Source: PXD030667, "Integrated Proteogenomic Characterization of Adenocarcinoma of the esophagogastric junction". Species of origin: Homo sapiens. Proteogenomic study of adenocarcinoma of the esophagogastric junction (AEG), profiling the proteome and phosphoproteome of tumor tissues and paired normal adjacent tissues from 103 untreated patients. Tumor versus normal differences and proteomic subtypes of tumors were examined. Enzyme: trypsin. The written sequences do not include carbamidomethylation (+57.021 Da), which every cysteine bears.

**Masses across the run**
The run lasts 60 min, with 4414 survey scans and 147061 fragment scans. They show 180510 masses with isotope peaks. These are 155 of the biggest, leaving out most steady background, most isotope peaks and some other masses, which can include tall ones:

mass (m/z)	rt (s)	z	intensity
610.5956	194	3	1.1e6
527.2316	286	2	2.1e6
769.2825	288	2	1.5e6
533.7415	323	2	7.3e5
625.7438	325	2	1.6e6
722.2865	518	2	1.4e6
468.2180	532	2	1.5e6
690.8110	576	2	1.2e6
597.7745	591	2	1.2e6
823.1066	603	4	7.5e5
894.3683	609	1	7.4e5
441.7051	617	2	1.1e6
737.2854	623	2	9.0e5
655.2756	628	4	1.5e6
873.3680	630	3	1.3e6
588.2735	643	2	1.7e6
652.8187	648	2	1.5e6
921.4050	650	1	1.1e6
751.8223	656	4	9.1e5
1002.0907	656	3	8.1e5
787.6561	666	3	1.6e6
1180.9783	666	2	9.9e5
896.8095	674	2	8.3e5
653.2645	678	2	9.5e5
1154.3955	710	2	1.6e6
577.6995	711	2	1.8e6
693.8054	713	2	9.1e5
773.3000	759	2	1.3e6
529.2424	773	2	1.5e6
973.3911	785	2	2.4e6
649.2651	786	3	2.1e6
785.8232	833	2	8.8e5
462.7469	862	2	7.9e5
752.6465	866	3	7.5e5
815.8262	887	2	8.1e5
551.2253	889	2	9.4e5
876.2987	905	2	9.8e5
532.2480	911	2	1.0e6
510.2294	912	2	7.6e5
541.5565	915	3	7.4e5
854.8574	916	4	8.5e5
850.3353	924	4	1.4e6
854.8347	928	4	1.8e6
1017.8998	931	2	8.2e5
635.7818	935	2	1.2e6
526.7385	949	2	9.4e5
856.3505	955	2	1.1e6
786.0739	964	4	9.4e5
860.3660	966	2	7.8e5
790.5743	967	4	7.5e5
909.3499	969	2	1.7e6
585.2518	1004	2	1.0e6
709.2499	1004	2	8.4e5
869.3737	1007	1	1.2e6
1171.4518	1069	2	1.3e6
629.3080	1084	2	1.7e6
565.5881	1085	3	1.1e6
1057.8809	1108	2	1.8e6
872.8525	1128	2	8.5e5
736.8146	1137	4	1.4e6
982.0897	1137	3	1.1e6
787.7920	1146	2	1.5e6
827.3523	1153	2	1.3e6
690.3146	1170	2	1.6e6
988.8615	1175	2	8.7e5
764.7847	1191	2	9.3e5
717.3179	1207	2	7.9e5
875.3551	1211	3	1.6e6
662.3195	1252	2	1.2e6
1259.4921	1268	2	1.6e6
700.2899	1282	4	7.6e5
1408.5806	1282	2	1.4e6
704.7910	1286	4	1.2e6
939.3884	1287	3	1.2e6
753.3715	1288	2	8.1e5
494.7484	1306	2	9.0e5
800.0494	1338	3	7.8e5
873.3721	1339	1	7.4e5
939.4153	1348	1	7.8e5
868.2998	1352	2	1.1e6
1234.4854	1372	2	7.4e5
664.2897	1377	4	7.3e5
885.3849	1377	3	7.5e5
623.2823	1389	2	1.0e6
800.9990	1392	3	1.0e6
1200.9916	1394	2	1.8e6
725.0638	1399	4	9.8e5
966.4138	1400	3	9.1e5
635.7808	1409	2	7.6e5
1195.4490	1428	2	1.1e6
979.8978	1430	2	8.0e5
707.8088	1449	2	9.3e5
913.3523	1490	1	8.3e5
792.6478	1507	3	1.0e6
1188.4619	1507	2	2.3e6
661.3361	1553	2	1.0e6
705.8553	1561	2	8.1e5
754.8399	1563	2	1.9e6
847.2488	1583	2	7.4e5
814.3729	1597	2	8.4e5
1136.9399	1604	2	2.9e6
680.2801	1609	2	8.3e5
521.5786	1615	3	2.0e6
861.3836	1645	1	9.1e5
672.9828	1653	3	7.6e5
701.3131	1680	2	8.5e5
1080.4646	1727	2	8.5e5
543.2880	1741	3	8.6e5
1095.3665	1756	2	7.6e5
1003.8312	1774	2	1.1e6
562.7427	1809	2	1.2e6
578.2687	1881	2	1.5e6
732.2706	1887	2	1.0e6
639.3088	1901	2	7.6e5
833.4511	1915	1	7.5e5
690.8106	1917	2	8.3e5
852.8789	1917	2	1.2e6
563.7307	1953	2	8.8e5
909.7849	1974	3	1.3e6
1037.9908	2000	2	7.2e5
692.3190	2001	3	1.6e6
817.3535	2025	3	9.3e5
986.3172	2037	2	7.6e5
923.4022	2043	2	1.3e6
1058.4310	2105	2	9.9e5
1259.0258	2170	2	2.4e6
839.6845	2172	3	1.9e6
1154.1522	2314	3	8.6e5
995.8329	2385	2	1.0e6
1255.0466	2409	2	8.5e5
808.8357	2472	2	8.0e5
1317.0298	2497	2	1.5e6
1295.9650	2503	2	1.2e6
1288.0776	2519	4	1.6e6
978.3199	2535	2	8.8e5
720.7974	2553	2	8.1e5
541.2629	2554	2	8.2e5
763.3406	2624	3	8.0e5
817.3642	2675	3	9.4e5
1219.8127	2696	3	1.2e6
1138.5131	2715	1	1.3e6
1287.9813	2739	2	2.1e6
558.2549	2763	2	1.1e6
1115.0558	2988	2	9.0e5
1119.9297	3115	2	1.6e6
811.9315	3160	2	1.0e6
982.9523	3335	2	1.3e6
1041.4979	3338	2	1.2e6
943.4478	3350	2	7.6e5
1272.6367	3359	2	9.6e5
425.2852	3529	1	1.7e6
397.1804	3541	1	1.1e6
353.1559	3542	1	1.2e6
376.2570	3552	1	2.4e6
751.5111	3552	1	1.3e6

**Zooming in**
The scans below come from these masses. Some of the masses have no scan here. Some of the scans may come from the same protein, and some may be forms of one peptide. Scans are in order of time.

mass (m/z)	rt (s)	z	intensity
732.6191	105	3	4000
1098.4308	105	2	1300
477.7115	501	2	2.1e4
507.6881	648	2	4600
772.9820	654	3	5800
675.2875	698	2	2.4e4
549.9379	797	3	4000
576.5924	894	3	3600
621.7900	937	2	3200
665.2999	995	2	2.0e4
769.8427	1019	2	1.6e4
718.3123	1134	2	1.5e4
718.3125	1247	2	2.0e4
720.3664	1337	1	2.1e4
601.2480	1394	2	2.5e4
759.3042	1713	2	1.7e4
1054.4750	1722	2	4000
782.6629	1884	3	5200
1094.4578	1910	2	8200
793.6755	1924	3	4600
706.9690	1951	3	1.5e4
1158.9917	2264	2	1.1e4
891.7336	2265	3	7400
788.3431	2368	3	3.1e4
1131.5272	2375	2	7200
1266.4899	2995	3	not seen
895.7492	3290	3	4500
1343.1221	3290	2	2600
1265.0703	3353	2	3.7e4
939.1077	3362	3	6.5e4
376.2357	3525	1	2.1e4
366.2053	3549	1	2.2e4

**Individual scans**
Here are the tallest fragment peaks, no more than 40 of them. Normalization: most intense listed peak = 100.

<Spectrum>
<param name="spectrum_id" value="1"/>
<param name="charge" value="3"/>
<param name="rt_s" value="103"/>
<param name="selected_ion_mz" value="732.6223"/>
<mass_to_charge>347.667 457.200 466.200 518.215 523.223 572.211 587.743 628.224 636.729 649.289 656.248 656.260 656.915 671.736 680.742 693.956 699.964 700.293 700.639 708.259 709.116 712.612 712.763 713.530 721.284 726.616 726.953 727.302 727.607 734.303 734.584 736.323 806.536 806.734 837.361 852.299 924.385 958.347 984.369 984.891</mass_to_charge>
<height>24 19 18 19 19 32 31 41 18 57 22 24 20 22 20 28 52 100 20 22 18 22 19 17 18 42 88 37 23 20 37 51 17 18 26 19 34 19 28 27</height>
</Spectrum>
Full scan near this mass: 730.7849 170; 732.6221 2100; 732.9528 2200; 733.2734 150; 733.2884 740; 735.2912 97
Suggested sequence: TQHKDHS[Phospho]DNESTSSENSGR - weak; or T[Phospho]QHKDHSDNESTSSENSGR - very weak
From: Histone demethylase UTY (UTY, O14607)
Fragment ions under the best match: 466.200 b8-98(2+), 518.215 y10-18(2+), 523.223 b9-98(2+), 572.211 b9(2+), 587.743 b10-98(2+), 628.224 b10-17(2+), 636.729 b10(2+), 649.289 y6, 656.248 y17(3+), 671.736 b11-17(2+), 699.964 p-98(3+), 700.293 p-98(3+) M+1, 726.616 p-18(3+), 726.953 p-17(3+), 736.323 y7, 837.361 y8, 924.385 y9

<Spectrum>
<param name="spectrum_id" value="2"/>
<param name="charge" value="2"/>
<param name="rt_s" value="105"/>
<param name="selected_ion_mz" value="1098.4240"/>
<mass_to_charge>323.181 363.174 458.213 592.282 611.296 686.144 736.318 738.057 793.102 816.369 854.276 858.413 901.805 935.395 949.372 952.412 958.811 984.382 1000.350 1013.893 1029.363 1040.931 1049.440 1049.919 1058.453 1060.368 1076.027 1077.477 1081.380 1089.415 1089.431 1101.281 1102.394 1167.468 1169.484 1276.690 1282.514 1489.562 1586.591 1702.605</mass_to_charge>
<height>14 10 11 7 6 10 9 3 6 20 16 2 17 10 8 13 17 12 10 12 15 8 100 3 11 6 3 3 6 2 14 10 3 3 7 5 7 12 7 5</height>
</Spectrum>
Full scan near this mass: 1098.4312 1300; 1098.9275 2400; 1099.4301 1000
Suggested sequence: TQHKDHS[Phospho]DNESTSSENSGR - weak; or T[Phospho]QHKDHSDNESTSSENSGR - very weak
From: Histone demethylase UTY (UTY, O14607), if the peptide is right
Fragment ions under the best match: 592.282 b5-18, 736.318 y7, 816.369 b7-98, 1029.363 b8, 1049.440 p-98(2+), 1089.431 p-18(2+), 1167.468 y11, 1282.514 y12, 1586.591 y14

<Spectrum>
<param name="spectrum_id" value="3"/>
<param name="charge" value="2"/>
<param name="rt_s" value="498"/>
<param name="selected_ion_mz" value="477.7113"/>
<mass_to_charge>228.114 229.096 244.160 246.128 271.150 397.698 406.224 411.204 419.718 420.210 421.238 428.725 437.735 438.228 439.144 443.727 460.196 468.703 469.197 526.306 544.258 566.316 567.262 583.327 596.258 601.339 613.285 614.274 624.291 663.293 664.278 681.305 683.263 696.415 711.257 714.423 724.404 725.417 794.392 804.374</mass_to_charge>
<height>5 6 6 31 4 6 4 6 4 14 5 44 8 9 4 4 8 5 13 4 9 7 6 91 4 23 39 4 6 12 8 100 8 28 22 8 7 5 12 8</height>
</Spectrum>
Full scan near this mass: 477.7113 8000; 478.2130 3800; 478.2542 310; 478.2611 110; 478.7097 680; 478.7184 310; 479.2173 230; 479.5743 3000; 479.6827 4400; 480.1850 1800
Suggested sequence: CLGGRS[Phospho]PK - very strong
From: Ran-binding protein 9 (RANBP9, Q96S59)
Fragment ions: 246.128 a2, 271.150 int GGR, 397.698 y7(2+), 428.725 p-98(2+), 468.703 p-18(2+), 469.197 p-17(2+), 526.306 y5-98, 544.258 b5, 567.262 y4, 583.327 y6-98, 613.285 b6-98, 624.291 y5, 663.293 y6-18, 664.278 y6-17, 681.305 y6, 683.263 a6, 696.415 y7-98, 711.257 b6, 794.392 y7

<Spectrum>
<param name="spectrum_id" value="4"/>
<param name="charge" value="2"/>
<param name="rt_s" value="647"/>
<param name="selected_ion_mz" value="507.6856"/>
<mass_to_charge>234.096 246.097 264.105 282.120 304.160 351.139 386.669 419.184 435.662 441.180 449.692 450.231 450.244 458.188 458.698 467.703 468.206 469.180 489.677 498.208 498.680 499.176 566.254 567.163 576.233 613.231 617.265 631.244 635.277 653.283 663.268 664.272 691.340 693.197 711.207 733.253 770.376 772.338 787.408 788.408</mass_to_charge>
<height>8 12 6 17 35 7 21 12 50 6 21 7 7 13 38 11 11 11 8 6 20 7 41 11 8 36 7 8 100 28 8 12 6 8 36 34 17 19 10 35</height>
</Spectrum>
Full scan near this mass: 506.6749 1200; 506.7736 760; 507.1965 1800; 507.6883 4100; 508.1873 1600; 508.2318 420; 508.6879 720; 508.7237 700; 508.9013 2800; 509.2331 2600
Suggested sequence: GSHS[Phospho]FDER - very strong
From: Transcription factor HIVEP2 (HIVEP2, P31629)
Fragment ions: 264.105 b3-18, 282.120 b3, 304.160 y2, 351.139 b4-98, 386.669 y6-98(2+), 419.184 y3, 435.662 y6(2+), 458.698 p-98(2+), 498.208 b5-98, 498.680 p-18(2+), 499.176 p-17(2+), 566.254 y4, 613.231 b6-98, 635.277 y5-98, 693.197 b6-18, 711.207 b6, 733.253 y5, 772.338 y6-98

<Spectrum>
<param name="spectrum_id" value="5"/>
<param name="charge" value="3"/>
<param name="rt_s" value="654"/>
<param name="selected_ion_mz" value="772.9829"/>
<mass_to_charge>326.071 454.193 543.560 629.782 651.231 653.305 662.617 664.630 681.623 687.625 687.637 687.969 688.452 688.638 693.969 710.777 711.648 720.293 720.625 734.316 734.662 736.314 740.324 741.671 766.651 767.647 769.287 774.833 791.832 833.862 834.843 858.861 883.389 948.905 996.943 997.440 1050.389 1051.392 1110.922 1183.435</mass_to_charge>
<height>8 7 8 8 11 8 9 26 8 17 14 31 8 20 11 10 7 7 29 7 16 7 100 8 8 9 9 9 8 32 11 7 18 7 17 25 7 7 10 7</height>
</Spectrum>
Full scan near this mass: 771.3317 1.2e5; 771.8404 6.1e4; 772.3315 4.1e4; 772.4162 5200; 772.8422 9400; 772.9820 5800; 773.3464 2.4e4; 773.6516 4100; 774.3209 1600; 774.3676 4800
Suggested sequence: SAS[Phospho]PEVSEGHENQHGQESEAK - moderate; or S[Phospho]ASPEVSEGHENQHGQESEAK - very weak
From: Ribonuclease H1 (RNASEH1, O60930)
Fragment ions under the best match: 326.071 b3, 454.193 b5-98, 651.231 b6, 736.314 b14-98(2+), 740.324 p-98(3+), 883.389 y16(2+), 1050.389 b19(2+)

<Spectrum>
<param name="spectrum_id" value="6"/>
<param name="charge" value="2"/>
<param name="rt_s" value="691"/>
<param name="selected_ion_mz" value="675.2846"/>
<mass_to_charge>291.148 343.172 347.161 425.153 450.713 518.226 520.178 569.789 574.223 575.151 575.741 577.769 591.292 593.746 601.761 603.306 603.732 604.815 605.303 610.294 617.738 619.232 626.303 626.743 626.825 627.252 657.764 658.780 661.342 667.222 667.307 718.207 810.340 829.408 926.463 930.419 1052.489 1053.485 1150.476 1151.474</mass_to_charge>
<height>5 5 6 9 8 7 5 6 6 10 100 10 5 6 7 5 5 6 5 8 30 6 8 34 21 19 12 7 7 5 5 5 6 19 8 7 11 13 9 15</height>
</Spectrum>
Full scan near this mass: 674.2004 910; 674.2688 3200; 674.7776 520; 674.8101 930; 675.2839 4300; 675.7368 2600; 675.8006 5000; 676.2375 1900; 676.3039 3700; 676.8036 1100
Suggested sequence: AQPGS[Phospho]PESSGQPK - strong
From: Transcriptional-regulating factor 1 (TRERF1, Q96PN7)
Fragment ions: 575.741 y11(2+), 603.306 y6, 626.303 p-98(2+), 829.408 y8, 1052.489 y11-98, 1053.485 y11-98 M+1, 1150.476 y11

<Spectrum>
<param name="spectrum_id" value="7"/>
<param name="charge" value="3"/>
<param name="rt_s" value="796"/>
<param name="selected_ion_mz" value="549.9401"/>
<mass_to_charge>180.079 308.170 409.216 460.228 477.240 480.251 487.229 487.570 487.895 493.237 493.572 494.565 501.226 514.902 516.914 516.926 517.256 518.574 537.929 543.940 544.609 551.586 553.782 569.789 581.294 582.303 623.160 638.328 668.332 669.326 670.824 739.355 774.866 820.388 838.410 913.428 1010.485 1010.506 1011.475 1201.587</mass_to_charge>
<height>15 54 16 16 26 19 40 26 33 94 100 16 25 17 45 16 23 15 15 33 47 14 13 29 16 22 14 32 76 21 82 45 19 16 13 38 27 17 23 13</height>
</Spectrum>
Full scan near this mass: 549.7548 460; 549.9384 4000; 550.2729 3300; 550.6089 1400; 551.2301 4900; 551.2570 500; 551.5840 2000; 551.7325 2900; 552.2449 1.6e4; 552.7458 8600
Suggested sequence: VAHSDKPGSTSTASFR - very strong
From: Vesicle-associated membrane protein-associated protein A (VAPA, Q9P0L0)
Fragment ions: 308.170 b3, 409.216 y3, 480.251 y4, 493.237 y14(3+), 493.572 y14(3+) M+1, 516.914 y15(3+), 543.940 p-18(3+), 569.789 y11(2+), 581.294 y5, 638.328 b6, 668.332 y6, 670.824 y13(2+), 739.355 y14(2+), 774.866 y15(2+), 838.410 y8-18, 913.428 y9, 1010.485 y10

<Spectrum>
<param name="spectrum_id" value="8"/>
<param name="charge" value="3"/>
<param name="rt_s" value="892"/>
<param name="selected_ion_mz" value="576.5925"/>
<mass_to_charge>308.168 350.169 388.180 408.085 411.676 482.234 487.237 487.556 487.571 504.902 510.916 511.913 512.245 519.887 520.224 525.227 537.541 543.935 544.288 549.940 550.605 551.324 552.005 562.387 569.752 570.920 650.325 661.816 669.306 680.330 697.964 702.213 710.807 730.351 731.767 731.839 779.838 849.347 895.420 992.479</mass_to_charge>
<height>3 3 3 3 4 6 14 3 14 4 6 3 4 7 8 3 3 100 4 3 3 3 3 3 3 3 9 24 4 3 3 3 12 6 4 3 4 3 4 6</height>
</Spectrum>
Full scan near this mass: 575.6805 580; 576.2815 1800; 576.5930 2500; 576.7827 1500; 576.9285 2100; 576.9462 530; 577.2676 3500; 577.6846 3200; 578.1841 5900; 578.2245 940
Suggested sequence: VAHSDKPGSTSTAS[Phospho]FR - weak; or VAHSDKPGSTS[Phospho]TASFR - very weak; or VAHSDKPGSTST[Phospho]ASFR - very weak
From: Vesicle-associated membrane protein-associated protein A (VAPA, Q9P0L0)
Fragment ions under the best match: 308.168 b3, 482.234 b10-17(2+), 543.935 p-98(3+), 570.920 p-17(3+), 650.325 y6-98, 661.816 y13-98(2+), 710.807 y13(2+), 730.351 y14-98(2+), 849.347 y7, 895.420 y9-98, 992.479 y10-98

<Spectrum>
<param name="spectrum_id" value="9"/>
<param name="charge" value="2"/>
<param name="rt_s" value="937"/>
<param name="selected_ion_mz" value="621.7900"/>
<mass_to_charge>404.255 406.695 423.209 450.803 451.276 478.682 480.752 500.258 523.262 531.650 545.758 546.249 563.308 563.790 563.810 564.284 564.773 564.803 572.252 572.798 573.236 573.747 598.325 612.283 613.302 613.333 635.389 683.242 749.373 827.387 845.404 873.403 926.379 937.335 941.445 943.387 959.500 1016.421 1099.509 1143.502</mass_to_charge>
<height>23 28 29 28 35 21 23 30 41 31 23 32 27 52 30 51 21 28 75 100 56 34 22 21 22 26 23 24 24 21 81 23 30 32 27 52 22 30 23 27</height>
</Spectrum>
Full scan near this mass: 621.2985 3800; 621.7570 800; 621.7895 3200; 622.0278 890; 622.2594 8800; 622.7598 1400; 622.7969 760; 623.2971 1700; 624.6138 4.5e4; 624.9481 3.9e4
Suggested sequence: VSLNDT[Phospho]ETRK - weak; or VSLNDTET[Phospho]RK - very weak
From: Vesicle-associated membrane protein-associated protein A (VAPA, Q9P0L0), if the peptide is right
Fragment ions under the best match: 404.255 y3, 423.209 y7-98(2+), 523.262 y9-98(2+), 572.252 y9(2+), 572.798 p-98(2+), 845.404 y7-98, 926.379 y7-17, 943.387 y7, 1143.502 y9

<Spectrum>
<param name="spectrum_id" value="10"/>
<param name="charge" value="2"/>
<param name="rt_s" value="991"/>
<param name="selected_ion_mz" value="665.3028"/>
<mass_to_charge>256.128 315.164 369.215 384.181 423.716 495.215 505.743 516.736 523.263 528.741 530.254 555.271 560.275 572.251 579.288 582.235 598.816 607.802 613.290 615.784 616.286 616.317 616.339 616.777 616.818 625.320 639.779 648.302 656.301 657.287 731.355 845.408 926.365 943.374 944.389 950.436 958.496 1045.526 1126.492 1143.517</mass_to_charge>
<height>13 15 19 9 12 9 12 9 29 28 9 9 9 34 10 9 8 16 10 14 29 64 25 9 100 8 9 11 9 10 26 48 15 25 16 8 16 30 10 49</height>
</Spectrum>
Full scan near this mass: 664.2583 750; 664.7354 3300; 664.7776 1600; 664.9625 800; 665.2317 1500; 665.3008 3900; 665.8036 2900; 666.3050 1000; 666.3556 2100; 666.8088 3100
Suggested sequence: SVSLNDTET[Phospho]RK - weak; or SVSLNDT[Phospho]ETRK - weak
From: Vesicle-associated membrane protein-associated protein A (VAPA, Q9P0L0)
Fragment ions under the best match: 256.128 b3-18, 315.164 int SLN, 369.215 b4-18, 523.263 y9-98(2+), 528.741 y8(2+), 572.251 y9(2+), 616.286 b6, 616.317 p-98(2+), 616.339 y5-98, 656.301 p-18(2+), 731.355 y6-98, 845.408 y7-98, 926.365 y7-17, 943.374 y7, 958.496 y8-98, 1045.526 y9-98, 1126.492 y9-17, 1143.517 y9

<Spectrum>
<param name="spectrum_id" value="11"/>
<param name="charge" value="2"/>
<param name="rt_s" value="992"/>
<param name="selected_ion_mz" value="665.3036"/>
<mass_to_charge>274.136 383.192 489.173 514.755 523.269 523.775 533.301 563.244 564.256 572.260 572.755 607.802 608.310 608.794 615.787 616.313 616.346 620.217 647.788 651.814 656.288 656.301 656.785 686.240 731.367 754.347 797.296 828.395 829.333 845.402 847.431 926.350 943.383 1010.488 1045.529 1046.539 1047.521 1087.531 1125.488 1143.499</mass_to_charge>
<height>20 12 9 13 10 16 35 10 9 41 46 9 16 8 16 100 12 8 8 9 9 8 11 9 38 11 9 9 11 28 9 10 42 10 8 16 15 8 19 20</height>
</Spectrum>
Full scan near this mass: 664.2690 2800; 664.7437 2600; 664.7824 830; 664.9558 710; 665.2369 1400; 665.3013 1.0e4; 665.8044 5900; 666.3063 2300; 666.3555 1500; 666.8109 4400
Suggested sequence: SVSLNDT[Phospho]ETRK - strong; or SVSLNDTET[Phospho]RK - very weak
From: Vesicle-associated membrane protein-associated protein A (VAPA, Q9P0L0)
Fragment ions under the best match: 274.136 b3, 523.269 y9-98(2+), 533.301 y4, 563.244 y9-18(2+), 572.260 y9(2+), 616.313 p-98(2+), 616.346 y5-98, 656.301 p-18(2+), 656.785 p-17(2+), 731.367 y6-98, 797.296 b7, 829.333 y6, 845.402 y7-98, 926.350 b8, 943.383 y7, 1045.529 y9-98, 1125.488 y9-18, 1143.499 y9

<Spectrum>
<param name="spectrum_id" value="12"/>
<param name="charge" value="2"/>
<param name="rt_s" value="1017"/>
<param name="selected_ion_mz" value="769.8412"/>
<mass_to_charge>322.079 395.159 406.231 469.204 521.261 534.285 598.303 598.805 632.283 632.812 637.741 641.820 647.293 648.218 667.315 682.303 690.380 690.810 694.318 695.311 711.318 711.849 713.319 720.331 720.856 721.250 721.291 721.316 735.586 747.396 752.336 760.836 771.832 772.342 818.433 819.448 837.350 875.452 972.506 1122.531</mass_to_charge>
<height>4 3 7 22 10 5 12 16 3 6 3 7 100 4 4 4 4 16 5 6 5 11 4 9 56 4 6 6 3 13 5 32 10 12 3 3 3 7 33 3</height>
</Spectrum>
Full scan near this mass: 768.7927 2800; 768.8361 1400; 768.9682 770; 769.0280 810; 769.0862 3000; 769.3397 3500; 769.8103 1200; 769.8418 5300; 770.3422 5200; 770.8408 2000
Suggested sequence: TGSPGS[Phospho]PGAGGVQSTAK - very strong
From: Cytoplasmic dynein 1 light intermediate chain 2 (DYNC1LI2, O43237)
Fragment ions: 322.079 int PGS[Phospho], 406.231 y4, 469.204 b6-98, 521.261 y12-98(2+), 534.285 y5, 598.303 y14-98(2+), 598.805 y14-98(2+) M+1, 641.820 y15-98(2+), 647.293 y14(2+), 682.303 y15-17(2+), 690.380 y7, 690.810 y15(2+), 694.318 b9-98, 720.856 p-98(2+), 721.250 b8, 747.396 y8, 760.836 p-18(2+), 818.433 y9, 875.452 y10, 972.506 y11

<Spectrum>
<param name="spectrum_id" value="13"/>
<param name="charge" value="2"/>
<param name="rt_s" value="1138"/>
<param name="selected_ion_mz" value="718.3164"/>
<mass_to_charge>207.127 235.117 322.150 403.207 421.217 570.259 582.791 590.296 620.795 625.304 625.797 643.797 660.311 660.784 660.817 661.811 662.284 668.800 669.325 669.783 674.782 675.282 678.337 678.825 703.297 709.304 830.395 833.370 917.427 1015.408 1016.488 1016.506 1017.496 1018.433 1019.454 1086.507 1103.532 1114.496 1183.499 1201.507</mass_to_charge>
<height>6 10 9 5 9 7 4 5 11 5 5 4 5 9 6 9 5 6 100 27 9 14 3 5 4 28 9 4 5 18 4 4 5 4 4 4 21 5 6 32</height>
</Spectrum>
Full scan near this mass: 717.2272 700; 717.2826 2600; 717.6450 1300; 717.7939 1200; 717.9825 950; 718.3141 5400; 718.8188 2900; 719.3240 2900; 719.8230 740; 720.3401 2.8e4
Suggested sequence: PHSVSLNDT[Phospho]ETR - weak; or PHSVSLNDTET[Phospho]R - very weak
From: Vesicle-associated membrane protein-associated protein A (VAPA, Q9P0L0)
Fragment ions under the best match: 207.127 a2, 235.117 b2, 322.150 b3, 403.207 b4-18, 421.217 b4, 620.795 y11-98(2+), 660.784 y11-18(2+), 669.325 p-98(2+), 669.783 y11(2+), 709.304 p-18(2+), 830.395 y7-98, 833.370 b8-17, 917.427 y8-98, 1015.408 y8, 1016.506 y9-98, 1103.532 y10-98, 1183.499 y10-18, 1201.507 y10

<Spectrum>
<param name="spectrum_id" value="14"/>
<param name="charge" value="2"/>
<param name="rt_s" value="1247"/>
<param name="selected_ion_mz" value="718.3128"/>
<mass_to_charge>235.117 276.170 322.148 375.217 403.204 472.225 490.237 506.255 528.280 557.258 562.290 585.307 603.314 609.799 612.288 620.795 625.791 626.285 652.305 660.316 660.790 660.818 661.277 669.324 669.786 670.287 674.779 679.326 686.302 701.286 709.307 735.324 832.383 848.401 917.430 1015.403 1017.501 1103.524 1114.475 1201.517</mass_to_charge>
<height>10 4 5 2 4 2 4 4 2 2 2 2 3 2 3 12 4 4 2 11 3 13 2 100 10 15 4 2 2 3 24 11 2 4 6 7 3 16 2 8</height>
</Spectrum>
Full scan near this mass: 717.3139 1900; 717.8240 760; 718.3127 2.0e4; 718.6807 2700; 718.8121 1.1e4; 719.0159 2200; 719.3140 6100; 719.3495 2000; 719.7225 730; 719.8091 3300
Suggested sequence: PHSVS[Phospho]LNDTETR - very strong
From: Vesicle-associated membrane protein-associated protein A (VAPA, Q9P0L0)
Fragment ions: 235.117 b2, 276.170 y2, 322.148 b3, 403.204 b4-18, 490.237 b5-98, 506.255 y4, 603.314 b6-98, 620.795 y11-98(2+), 660.790 y11-18(2+), 661.277 y11-17(2+), 669.324 p-98(2+), 669.786 y11(2+), 670.287 y11(2+) M+1, 709.307 p-18(2+), 735.324 y6, 832.383 b8-98, 848.401 y7, 917.430 y8-98, 1015.403 y8, 1103.524 y10-98, 1114.475 y9, 1201.517 y10

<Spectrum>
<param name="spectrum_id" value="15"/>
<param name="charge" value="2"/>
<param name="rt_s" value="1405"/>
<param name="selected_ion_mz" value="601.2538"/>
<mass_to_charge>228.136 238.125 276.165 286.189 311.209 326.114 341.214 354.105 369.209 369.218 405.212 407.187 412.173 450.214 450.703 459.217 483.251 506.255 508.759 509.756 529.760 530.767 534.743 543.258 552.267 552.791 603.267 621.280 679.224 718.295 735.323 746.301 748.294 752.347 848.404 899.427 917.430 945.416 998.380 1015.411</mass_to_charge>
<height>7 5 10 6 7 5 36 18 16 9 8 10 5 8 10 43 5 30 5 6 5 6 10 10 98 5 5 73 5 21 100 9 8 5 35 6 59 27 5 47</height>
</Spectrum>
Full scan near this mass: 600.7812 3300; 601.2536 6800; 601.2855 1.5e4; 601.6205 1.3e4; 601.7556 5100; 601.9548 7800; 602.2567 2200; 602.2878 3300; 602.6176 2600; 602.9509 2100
Relative to scan 14, this peptide measures about 234.12 Da lighter. The peaks in common include that scan's y2, y4, y6, y7 and y8.
Suggested sequence: SVS[Phospho]LNDTETR - very strong
From: Vesicle-associated membrane protein-associated protein A (VAPA, Q9P0L0)
Fragment ions: 276.165 y2, 354.105 b3, 405.212 y3, 459.217 y8-98(2+), 483.251 b5-98, 506.255 y4, 552.267 p-98(2+), 603.267 y5-18, 621.280 y5, 679.224 b6-17, 718.295 y6-17, 735.323 y6, 848.404 y7, 917.430 y8-98, 998.380 y8-17, 1015.411 y8

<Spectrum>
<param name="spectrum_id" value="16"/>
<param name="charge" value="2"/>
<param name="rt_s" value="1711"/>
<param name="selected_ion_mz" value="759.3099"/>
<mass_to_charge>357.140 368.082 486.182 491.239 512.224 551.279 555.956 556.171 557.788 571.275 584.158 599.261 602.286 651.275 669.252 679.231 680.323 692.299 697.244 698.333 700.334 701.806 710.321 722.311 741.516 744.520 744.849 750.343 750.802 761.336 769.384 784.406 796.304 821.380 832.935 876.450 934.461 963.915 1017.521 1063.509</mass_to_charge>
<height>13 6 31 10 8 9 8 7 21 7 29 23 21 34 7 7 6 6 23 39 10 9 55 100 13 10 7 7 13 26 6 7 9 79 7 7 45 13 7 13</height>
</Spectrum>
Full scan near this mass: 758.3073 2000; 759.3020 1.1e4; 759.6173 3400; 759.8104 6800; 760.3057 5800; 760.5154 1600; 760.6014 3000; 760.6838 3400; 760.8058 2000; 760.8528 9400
Suggested sequence: SES[Phospho]AELVACTQDK - strong; or S[Phospho]ESAELVACTQDK - very weak
From: Transcription factor HIVEP2 (HIVEP2, P31629)
Fragment ions under the best match: 357.140 b4-98, 368.082 int ES[Phospho]A, 486.182 b5-98, 491.239 y4, 584.158 b5, 599.261 b6-98, 602.286 y11-98(2+), 651.275 y5, 679.231 b6-18, 697.244 b6, 698.333 b7-98, 710.321 p-98(2+), 722.311 y6, 750.802 p-17(2+), 796.304 b7, 821.380 y7, 934.461 y8, 1063.509 y9

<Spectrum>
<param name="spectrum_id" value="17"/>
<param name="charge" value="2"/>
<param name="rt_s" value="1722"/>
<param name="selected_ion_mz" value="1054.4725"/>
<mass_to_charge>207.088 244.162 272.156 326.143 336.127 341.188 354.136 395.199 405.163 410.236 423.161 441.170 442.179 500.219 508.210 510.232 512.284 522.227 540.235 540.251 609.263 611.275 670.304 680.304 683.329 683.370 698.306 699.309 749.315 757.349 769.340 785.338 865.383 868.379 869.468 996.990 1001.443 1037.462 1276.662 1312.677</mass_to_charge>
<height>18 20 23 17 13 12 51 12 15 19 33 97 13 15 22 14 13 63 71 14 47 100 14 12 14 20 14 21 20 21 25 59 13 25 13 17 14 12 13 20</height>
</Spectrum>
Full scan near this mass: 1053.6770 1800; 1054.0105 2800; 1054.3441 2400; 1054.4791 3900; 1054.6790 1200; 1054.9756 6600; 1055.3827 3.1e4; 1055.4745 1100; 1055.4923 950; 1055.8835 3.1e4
Suggested sequence: TDHSVASSPSSAISTATPS[Phospho]PK - strong
From: Histone demethylase UTY (UTY, O14607)
Fragment ions: 244.162 y2, 272.156 int SAI, 326.143 a3, 336.127 b3-18, 354.136 b3, 395.199 int HSVA, 410.236 y4-98, 423.161 b4-18, 441.170 b4, 508.210 y4, 522.227 b5-18, 540.235 b5, 609.263 y5, 611.275 b6, 680.304 y6, 683.370 y7-98, 698.306 b7, 785.338 b8, 868.379 y8, 1312.677 y14-98

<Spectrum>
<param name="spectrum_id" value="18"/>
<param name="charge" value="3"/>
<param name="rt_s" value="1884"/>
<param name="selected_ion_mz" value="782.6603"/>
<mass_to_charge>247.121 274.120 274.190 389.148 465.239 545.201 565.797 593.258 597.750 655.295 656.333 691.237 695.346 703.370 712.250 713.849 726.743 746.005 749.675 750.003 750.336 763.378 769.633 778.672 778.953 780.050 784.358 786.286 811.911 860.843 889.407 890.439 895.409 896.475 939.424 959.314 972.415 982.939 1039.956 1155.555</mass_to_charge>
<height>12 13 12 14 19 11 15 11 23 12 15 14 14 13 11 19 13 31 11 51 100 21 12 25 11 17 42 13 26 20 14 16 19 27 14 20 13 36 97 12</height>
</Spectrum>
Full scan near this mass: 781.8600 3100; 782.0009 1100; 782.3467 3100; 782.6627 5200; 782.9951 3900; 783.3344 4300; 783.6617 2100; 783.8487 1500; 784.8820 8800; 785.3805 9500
Suggested sequence: RCSS[Phospho]EQMPCPHPAEVPEVR - very weak; or RCS[Phospho]SEQMPCPHPAEVPEVR - very weak
From: Transcription factor HIVEP2 (HIVEP2, P31629), if the peptide is right
Fragment ions under the best match: 274.190 y2, 565.797 y10(2+), 750.003 p-98(3+), 750.336 p-98(3+) M+1, 896.475 y8, 959.314 b7

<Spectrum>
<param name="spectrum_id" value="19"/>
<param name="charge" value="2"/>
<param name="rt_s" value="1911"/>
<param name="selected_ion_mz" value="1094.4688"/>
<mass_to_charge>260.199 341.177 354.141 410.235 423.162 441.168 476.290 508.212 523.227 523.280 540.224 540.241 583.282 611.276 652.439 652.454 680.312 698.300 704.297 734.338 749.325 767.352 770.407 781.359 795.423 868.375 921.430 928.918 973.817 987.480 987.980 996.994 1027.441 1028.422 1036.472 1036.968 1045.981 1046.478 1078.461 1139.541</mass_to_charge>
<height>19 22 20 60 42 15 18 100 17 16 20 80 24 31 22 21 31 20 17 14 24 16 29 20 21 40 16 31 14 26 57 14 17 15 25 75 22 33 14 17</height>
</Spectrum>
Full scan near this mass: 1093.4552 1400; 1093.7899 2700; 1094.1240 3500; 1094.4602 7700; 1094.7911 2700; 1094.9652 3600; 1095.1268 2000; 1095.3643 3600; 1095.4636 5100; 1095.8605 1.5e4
Suggested sequence: TDHSVASS[Phospho]PSSAISTATPS[Phospho]PK - weak; or TDHSVASSPS[Phospho]SAISTATPS[Phospho]PK - very weak; or TDHSVASSPSS[Phospho]AISTATPS[Phospho]PK - very weak; or TDHSVAS[Phospho]SPSSAISTATPS[Phospho]PK - very weak
From: Histone demethylase UTY (UTY, O14607)
Fragment ions under the best match: 354.141 b3, 410.235 y4-98, 423.162 b4-18, 441.168 b4, 508.212 y4, 540.241 b5, 583.282 a6, 611.276 b6, 680.312 y6, 698.300 b7, 704.297 b14(2+), 770.407 y8-98, 781.359 y7, 868.375 y8, 1139.541 y11

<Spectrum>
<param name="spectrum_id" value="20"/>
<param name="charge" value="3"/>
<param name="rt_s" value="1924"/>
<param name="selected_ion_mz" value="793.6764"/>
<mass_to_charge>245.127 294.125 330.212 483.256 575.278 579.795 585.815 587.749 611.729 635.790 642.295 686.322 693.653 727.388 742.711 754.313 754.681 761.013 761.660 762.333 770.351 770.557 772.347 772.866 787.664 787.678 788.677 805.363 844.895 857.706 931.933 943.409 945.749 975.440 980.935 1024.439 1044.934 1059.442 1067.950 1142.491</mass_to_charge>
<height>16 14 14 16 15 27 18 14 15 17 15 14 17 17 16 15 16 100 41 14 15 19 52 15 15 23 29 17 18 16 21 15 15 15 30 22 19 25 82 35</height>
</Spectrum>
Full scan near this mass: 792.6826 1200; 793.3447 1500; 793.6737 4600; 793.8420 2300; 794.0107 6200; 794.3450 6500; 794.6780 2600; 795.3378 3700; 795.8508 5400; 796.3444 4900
Suggested sequence: PFSSPSMS[Phospho]PSHGM[Oxidation]NIHNLASGK - very weak; or PFSSPSMSPS[Phospho]HGM[Oxidation]NIHNLASGK - very weak; or PFSSPSM[Oxidation]S[Phospho]PSHGMNIHNLASGK - very weak; or PFSSPSMSPSHGM[Oxidation]NIHNLAS[Phospho]GK - very weak
From: Ran-binding protein 9 (RANBP9, Q96S59), if the peptide is right
Fragment ions under the best match: 245.127 b2, 611.729 b11(2+), 761.013 p-98(3+), 772.347 p-64(3+), 787.678 p-18(3+), 931.933 y18-98(2+), 975.440 y19-98(2+), 980.935 y18(2+), 1024.439 y19(2+), 1044.934 b19(2+), 1059.442 y20-17(2+), 1067.950 y20(2+)

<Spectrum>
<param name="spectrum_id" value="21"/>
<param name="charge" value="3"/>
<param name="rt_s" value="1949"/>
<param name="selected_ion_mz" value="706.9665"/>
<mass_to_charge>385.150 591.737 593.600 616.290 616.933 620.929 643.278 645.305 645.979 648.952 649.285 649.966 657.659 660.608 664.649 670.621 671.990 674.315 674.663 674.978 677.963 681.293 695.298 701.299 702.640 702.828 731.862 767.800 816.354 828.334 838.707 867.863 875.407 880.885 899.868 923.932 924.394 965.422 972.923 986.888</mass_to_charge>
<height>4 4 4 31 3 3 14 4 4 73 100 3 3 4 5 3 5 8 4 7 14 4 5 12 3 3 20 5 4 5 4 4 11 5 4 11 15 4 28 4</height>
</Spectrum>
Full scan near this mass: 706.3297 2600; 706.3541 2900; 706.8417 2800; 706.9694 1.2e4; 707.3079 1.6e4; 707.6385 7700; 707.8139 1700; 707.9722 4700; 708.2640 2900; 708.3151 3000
Suggested sequence: SSPSMS[Phospho]PSHGMNIHNLASGK - strong
From: Ran-binding protein 9 (RANBP9, Q96S59)
Fragment ions: 591.737 b12-98(2+), 648.952 y18(3+), 649.285 y18(3+) M+1, 674.315 p-98(3+), 677.963 y19(3+), 701.299 p-17(3+), 731.862 y14(2+), 875.407 y17-98(2+), 880.885 y16(2+), 923.932 y18-98(2+), 924.394 y17(2+), 972.923 y18(2+)

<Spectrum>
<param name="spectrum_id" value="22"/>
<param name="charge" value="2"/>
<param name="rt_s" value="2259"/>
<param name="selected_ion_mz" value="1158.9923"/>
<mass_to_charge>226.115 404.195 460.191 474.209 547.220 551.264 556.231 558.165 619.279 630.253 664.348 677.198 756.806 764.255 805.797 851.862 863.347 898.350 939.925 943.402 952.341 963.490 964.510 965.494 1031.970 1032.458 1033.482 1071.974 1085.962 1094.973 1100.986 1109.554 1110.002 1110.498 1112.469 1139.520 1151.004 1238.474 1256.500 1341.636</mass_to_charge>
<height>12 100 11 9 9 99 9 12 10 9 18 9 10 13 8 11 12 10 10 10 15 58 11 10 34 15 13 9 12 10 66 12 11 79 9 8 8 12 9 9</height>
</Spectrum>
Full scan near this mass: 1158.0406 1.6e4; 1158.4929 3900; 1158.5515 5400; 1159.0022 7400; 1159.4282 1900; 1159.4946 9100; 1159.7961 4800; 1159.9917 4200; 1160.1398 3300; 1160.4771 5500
Suggested sequence: SS[Phospho]PSHSTTSGETDPTTIFPCK - moderate; or S[Phospho]SPSHSTTSGETDPTTIFPCK - very weak
From: Transcriptional-regulating factor 1 (TRERF1, Q96PN7)
Fragment ions under the best match: 404.195 y3, 551.264 y4, 558.165 b5-18, 664.348 y5, 764.255 b7, 939.925 y17(2+), 952.341 b9, 963.490 y8, 1031.970 y19(2+), 1110.002 p-98(2+), 1256.500 b13-98

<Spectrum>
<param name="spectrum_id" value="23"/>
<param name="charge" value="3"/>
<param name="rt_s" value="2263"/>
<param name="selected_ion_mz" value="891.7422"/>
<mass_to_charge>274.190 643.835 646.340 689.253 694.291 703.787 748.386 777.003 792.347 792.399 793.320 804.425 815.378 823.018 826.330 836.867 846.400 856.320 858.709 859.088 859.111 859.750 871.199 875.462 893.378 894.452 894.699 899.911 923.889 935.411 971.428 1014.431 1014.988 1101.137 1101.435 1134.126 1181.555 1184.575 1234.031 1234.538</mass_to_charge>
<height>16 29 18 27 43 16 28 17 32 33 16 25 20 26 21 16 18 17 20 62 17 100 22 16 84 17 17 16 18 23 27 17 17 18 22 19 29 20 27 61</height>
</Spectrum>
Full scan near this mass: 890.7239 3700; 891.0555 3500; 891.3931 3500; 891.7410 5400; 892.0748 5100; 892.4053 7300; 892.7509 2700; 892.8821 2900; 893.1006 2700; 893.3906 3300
Suggested sequence: S[Phospho]KSFDYGNLSHAPVSGAAASTVSPSR - very weak; or SKSFDY[Phospho]GNLSHAPVSGAAASTVSPSR - very weak; or SKS[Phospho]FDYGNLSHAPVSGAAASTVSPSR - very weak; or SKSFDYGNLS[Phospho]HAPVSGAAASTVSPSR - very weak
From: Transcription factor HIVEP2 (HIVEP2, P31629), if the peptide is right
Fragment ions under the best match: 643.835 y14(2+), 646.340 y6, 694.291 b12(2+), 792.347 b14(2+), 804.425 y8, 815.378 b16-98(2+), 859.088 p-98(3+), 875.462 y9, 899.911 b17(2+), 935.411 b18(2+), 1014.431 b20(2+)

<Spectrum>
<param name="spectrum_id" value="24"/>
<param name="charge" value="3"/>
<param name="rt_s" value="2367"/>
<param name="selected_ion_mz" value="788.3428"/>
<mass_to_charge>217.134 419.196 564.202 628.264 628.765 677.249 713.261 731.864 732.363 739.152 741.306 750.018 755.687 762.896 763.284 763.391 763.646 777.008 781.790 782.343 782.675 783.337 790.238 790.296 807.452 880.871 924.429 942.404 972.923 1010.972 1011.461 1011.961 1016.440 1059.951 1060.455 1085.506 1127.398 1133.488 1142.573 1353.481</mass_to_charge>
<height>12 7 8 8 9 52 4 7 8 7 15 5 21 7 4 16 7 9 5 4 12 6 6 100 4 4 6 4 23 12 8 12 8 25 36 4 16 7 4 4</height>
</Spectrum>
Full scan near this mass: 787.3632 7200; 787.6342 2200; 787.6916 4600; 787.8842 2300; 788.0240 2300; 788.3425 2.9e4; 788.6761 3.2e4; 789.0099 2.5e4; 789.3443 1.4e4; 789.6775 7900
Compared with scan 21, the neutral mass is about 244.13 Da heavier. Recurring here: scan 21's y14(2+), y16(2+) and y18(2+).
Suggested sequence: PFSSPSMS[Phospho]PSHGMNIHNLASGK - moderate; or PFSSPSMSPSHGMNIHNLAS[Phospho]GK - very weak; or PFSSPS[Phospho]MSPSHGMNIHNLASGK - very weak
From: Ran-binding protein 9 (RANBP9, Q96S59)
Fragment ions under the best match: 217.134 a2, 419.196 b4, 731.864 y14(2+), 732.363 y14(2+) M+1, 755.687 p-98(3+), 782.343 p-18(3+), 782.675 p-17(3+), 880.871 y16(2+), 972.923 y18(2+), 1010.972 y20-98(2+), 1016.440 y19(2+), 1059.951 y20(2+), 1060.455 y20(2+) M+1, 1133.488 y21(2+)

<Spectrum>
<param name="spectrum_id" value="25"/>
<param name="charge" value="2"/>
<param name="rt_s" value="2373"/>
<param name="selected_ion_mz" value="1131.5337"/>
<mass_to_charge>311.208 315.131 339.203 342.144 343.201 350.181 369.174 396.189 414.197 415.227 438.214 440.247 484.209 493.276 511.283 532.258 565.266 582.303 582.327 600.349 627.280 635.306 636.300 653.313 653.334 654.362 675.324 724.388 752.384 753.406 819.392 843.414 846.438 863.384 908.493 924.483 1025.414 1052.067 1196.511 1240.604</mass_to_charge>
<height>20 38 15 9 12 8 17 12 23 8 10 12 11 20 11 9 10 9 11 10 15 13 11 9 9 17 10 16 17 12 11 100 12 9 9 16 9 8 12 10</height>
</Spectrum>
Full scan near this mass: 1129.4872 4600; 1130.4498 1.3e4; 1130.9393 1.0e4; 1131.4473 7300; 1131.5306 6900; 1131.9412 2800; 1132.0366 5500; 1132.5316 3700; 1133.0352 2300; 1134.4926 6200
Suggested sequence: QADVPAAVTAAAATT[Phospho]PAAEDAAAK - moderate; or QADVPAAVTAAAAT[Phospho]TPAAEDAAAK - very weak
From: Neuromodulin (GAP43, P17677)
Fragment ions under the best match: 315.131 b3, 339.203 int VPAA, 343.201 y4-17, 369.174 int PAAE, 396.189 b4-18, 414.197 b4, 440.247 int PAAVT, 511.283 int PAAVTA, 565.266 b6-17, 635.306 b7-18, 636.300 b7-17, 653.334 b7, 675.324 y7, 752.384 b8, 843.414 y9, 924.483 b10, 1196.511 y12, 1240.604 y14-98

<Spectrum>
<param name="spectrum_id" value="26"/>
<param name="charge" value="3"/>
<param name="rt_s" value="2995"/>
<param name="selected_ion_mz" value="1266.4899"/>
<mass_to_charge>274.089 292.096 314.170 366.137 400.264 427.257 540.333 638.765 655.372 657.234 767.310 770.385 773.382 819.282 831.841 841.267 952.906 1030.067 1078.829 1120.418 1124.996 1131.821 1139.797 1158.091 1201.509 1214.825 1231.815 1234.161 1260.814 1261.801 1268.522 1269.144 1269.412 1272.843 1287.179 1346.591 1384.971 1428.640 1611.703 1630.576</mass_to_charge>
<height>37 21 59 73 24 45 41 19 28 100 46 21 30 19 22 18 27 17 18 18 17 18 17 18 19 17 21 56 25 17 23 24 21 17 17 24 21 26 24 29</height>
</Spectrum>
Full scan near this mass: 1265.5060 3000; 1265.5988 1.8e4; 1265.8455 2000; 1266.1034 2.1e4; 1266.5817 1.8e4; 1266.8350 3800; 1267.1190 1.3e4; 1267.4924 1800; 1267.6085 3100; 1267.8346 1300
Suggested sequence: LAEIIDDCVT[Phospho]S[Phospho]EEEEELEEEEEEDPEEDRK - strong
From: Transcriptional-regulating factor 1 (TRERF1, Q96PN7)
Fragment ions: 314.170 b3, 427.257 b4, 540.333 b5, 655.372 b6, 767.310 y12(2+), 770.385 b7, 773.382 y6, 831.841 y13(2+), 952.906 y15(2+), 1260.814 p-17(3+), 1384.971 y21(2+)

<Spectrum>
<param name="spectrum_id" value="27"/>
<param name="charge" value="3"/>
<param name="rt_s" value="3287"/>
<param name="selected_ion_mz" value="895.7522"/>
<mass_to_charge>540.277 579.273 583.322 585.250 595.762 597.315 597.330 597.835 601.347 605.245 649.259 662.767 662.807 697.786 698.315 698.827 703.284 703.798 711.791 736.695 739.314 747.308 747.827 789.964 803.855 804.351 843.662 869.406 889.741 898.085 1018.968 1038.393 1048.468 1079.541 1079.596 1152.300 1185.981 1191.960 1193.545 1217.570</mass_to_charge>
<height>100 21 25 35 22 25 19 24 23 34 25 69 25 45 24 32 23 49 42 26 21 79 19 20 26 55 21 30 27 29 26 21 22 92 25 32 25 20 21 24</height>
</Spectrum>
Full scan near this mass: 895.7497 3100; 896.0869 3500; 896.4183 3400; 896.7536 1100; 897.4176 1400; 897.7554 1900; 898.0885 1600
Suggested sequence: RGPLTSGS[Phospho]DEENVALPLGDNVLTHN - weak; or RGPLTS[Phospho]GSDEENVALPLGDNVLTHN - very weak; or RGPLT[Phospho]SGSDEENVALPLGDNVLTHN - very weak
From: Cytoplasmic dynein 1 light intermediate chain 2 (DYNC1LI2, O43237)
Fragment ions under the best match: 540.277 y10(2+), 583.322 y5, 605.245 b11(2+), 662.807 b13-98(2+), 698.315 b14-98(2+), 703.284 b13-17(2+), 711.791 b13(2+), 747.308 b14(2+), 803.855 b15(2+), 869.406 y8, 889.741 p-18(3+), 1079.541 y10

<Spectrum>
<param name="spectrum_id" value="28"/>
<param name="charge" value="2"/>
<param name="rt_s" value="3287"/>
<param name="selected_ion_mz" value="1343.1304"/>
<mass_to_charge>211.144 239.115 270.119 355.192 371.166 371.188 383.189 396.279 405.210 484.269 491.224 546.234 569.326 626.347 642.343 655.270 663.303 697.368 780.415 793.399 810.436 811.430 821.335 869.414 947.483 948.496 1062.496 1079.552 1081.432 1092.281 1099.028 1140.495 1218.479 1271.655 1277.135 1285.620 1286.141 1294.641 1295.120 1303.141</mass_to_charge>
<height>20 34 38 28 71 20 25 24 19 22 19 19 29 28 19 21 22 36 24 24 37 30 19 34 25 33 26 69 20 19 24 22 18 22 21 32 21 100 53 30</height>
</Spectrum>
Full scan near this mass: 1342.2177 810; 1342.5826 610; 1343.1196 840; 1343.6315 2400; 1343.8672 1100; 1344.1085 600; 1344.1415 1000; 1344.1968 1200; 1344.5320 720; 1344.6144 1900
Suggested sequence: RGPLTSGS[Phospho]DEENVALPLGDNVLTHN - very weak; or RGPLTS[Phospho]GSDEENVALPLGDNVLTHN - very weak; or RGPLT[Phospho]SGSDEENVALPLGDNVLTHN - very weak
From: Cytoplasmic dynein 1 light intermediate chain 2 (DYNC1LI2, O43237), if the peptide is right
Fragment ions under the best match: 270.119 y2, 371.166 y3, 697.368 y6, 869.414 y8, 1079.552 y10

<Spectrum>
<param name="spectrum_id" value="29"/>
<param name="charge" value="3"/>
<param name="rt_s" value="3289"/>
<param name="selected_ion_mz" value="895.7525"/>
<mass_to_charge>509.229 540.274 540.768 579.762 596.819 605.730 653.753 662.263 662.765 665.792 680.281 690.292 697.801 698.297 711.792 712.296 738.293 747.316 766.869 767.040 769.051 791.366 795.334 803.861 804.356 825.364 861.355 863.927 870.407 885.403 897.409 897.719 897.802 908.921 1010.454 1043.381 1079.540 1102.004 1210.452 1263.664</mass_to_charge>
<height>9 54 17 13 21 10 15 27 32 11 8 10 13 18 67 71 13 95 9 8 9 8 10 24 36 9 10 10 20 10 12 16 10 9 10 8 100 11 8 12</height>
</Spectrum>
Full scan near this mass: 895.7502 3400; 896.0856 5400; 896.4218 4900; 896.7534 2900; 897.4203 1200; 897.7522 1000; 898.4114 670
Suggested sequence: RGPLTSGS[Phospho]DEENVALPLGDNVLTHN - very weak; or RGPLTS[Phospho]GSDEENVALPLGDNVLTHN - very weak; or RGPLT[Phospho]SGSDEENVALPLGDNVLTHN - very weak
From: Cytoplasmic dynein 1 light intermediate chain 2 (DYNC1LI2, O43237), if the peptide is right
Fragment ions under the best match: 540.274 y10(2+), 596.819 y11(2+), 653.753 b12-17(2+), 662.263 b12(2+), 662.765 b12(2+) M+1, 711.792 b13(2+), 712.296 b13(2+) M+1, 747.316 b14(2+), 795.334 b15-17(2+), 803.861 b15(2+), 804.356 b15(2+) M+1, 908.921 b17(2+), 1079.540 y10, 1263.664 y12

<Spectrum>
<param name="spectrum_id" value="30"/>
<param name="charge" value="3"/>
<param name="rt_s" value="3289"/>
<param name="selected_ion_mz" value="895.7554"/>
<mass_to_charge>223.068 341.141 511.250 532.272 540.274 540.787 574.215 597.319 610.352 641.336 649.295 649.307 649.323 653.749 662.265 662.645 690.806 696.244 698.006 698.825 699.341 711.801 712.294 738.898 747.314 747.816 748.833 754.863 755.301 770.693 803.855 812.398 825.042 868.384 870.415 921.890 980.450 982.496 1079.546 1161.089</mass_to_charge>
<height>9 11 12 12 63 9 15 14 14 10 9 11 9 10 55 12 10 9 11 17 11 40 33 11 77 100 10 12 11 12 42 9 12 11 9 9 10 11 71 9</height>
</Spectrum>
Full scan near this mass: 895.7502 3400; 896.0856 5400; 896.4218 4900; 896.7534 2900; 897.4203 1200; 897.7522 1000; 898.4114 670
Suggested sequence: RGPLTSGS[Phospho]DEENVALPLGDNVLTHN - weak; or RGPLTS[Phospho]GSDEENVALPLGDNVLTHN - very weak; or RGPLT[Phospho]SGSDEENVALPLGDNVLTHN - very weak
From: Cytoplasmic dynein 1 light intermediate chain 2 (DYNC1LI2, O43237)
Fragment ions under the best match: 540.274 y10(2+), 653.749 b12-17(2+), 662.265 b12(2+), 711.801 b13(2+), 738.898 y14(2+), 747.314 b14(2+), 747.816 b14(2+) M+1, 754.863 b15-98(2+), 803.855 b15(2+), 812.398 y7, 982.496 y9, 1079.546 y10

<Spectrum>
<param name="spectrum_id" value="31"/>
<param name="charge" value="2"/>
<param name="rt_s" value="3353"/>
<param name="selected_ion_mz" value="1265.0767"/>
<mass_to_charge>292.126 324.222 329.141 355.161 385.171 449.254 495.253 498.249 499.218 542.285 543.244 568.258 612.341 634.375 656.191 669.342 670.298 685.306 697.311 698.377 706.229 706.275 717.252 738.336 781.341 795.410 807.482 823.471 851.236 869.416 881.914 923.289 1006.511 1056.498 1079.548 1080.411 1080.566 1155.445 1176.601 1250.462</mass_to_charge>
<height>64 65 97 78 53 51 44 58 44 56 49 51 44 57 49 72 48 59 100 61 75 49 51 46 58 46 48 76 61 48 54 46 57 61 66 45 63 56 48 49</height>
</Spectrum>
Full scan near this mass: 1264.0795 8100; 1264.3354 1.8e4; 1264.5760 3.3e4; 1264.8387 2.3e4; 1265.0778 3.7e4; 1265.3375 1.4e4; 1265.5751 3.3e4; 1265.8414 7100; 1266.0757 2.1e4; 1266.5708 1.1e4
Suggested sequence: GPLTS[Phospho]GSDEENVALPLGDNVLTHN - very weak; or GPLT[Phospho]SGSDEENVALPLGDNVLTHN - very weak; or GPLTSGS[Phospho]DEENVALPLGDNVLTHN - very weak
From: Cytoplasmic dynein 1 light intermediate chain 2 (DYNC1LI2, O43237), if the peptide is right
Fragment ions under the best match: 495.253 b6-98, 697.311 b8-98, 869.416 y8, 1079.548 y10

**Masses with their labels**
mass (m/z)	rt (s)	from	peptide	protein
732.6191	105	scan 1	TQHKDHS[Phospho]DNESTSSENSGR (site uncertain)	UTY
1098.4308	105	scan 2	TQHKDHS[Phospho]DNESTSSENSGR (only a guess)	UTY, if the peptide is right
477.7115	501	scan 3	CLGGRS[Phospho]PK	RANBP9
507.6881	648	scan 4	GSHS[Phospho]FDER	HIVEP2
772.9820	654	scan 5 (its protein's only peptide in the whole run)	SAS[Phospho]PEVSEGHENQHGQESEAK (site uncertain)	RNASEH1 (rests on one peptide)
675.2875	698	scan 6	AQPGS[Phospho]PESSGQPK	TRERF1
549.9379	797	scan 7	VAHSDKPGSTSTASFR	VAPA
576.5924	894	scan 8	VAHSDKPGSTSTAS[Phospho]FR (site uncertain)	VAPA
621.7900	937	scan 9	VSLNDT[Phospho]ETRK (only a guess)	VAPA, if the peptide is right
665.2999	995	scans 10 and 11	SVSLNDT[Phospho]ETRK (site uncertain)	VAPA
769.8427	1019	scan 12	TGSPGS[Phospho]PGAGGVQSTAK	DYNC1LI2
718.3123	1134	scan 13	PHSVSLNDT[Phospho]ETR (site uncertain)	VAPA
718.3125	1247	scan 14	PHSVS[Phospho]LNDTETR	VAPA
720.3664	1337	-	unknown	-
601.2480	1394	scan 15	SVS[Phospho]LNDTETR	VAPA
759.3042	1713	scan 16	SES[Phospho]AELVACTQDK (site uncertain)	HIVEP2
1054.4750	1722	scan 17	TDHSVASSPSSAISTATPS[Phospho]PK	UTY
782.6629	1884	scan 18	RCSS[Phospho]EQMPCPHPAEVPEVR (only a guess)	HIVEP2, if the peptide is right
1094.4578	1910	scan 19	TDHSVASS[Phospho]PSSAISTATPS[Phospho]PK (site uncertain)	UTY
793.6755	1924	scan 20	PFSSPSMS[Phospho]PSHGM[Oxidation]NIHNLASGK (only a guess)	RANBP9, if the peptide is right
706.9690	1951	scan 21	SSPSMS[Phospho]PSHGMNIHNLASGK	RANBP9
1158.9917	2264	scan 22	SS[Phospho]PSHSTTSGETDPTTIFPCK (site uncertain)	TRERF1
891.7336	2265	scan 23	S[Phospho]KSFDYGNLSHAPVSGAAASTVSPSR (only a guess)	HIVEP2, if the peptide is right
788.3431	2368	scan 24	PFSSPSMS[Phospho]PSHGMNIHNLASGK (site uncertain)	RANBP9
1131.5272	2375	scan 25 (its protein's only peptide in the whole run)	QADVPAAVTAAAATT[Phospho]PAAEDAAAK (site uncertain)	GAP43 (rests on one peptide)
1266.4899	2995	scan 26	LAEIIDDCVT[Phospho]S[Phospho]EEEEELEEEEEEDPEEDRK	TRERF1
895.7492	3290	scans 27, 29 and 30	RGPLTSGS[Phospho]DEENVALPLGDNVLTHN (site uncertain)	DYNC1LI2
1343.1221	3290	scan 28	RGPLTSGS[Phospho]DEENVALPLGDNVLTHN (only a guess)	DYNC1LI2, if the peptide is right
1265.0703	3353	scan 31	GPLTS[Phospho]GSDEENVALPLGDNVLTHN (only a guess)	DYNC1LI2, if the peptide is right
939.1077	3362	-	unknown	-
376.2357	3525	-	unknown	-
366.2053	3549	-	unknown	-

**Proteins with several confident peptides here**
- Scans 1, 17 and 19: 2 peptides of Histone demethylase UTY (UTY, O14607). These scans cover residues 758-778 and 1002-1020 of its 1347 residues. Scan 2 may belong here too.
- Scans 3, 21 and 24: 3 peptides of Ran-binding protein 9 (RANBP9, Q96S59). These scans cover residues 462-469 and 480-501 of its 729 residues. Scan 20 may belong here too.
- Scans 4 and 16: 2 peptides of Transcription factor HIVEP2 (HIVEP2, P31629). These scans cover residues 562-569 and 817-829 of its 2446 residues. Scans 18 and 23 may belong here too.
- Scans 6, 22 and 26: 3 peptides of Transcriptional-regulating factor 1 (TRERF1, Q96PN7). These scans cover residues 487-499, 945-974 and 1069-1089 of its 1200 residues.
- Scans 7, 8, 10, 11, 13, 14 and 15: 4 peptides of Vesicle-associated membrane protein-associated protein A (VAPA, Q9P0L0). These scans cover residues 162-174 and 206-221 of its 249 residues. Scan 9 may belong here too.
- Scans 12, 27 and 30: 2 peptides of Cytoplasmic dynein 1 light intermediate chain 2 (DYNC1LI2, O43237). These scans cover residues 198-222 and 441-457 of its 492 residues. Scans 28, 29 and 31 may belong here too.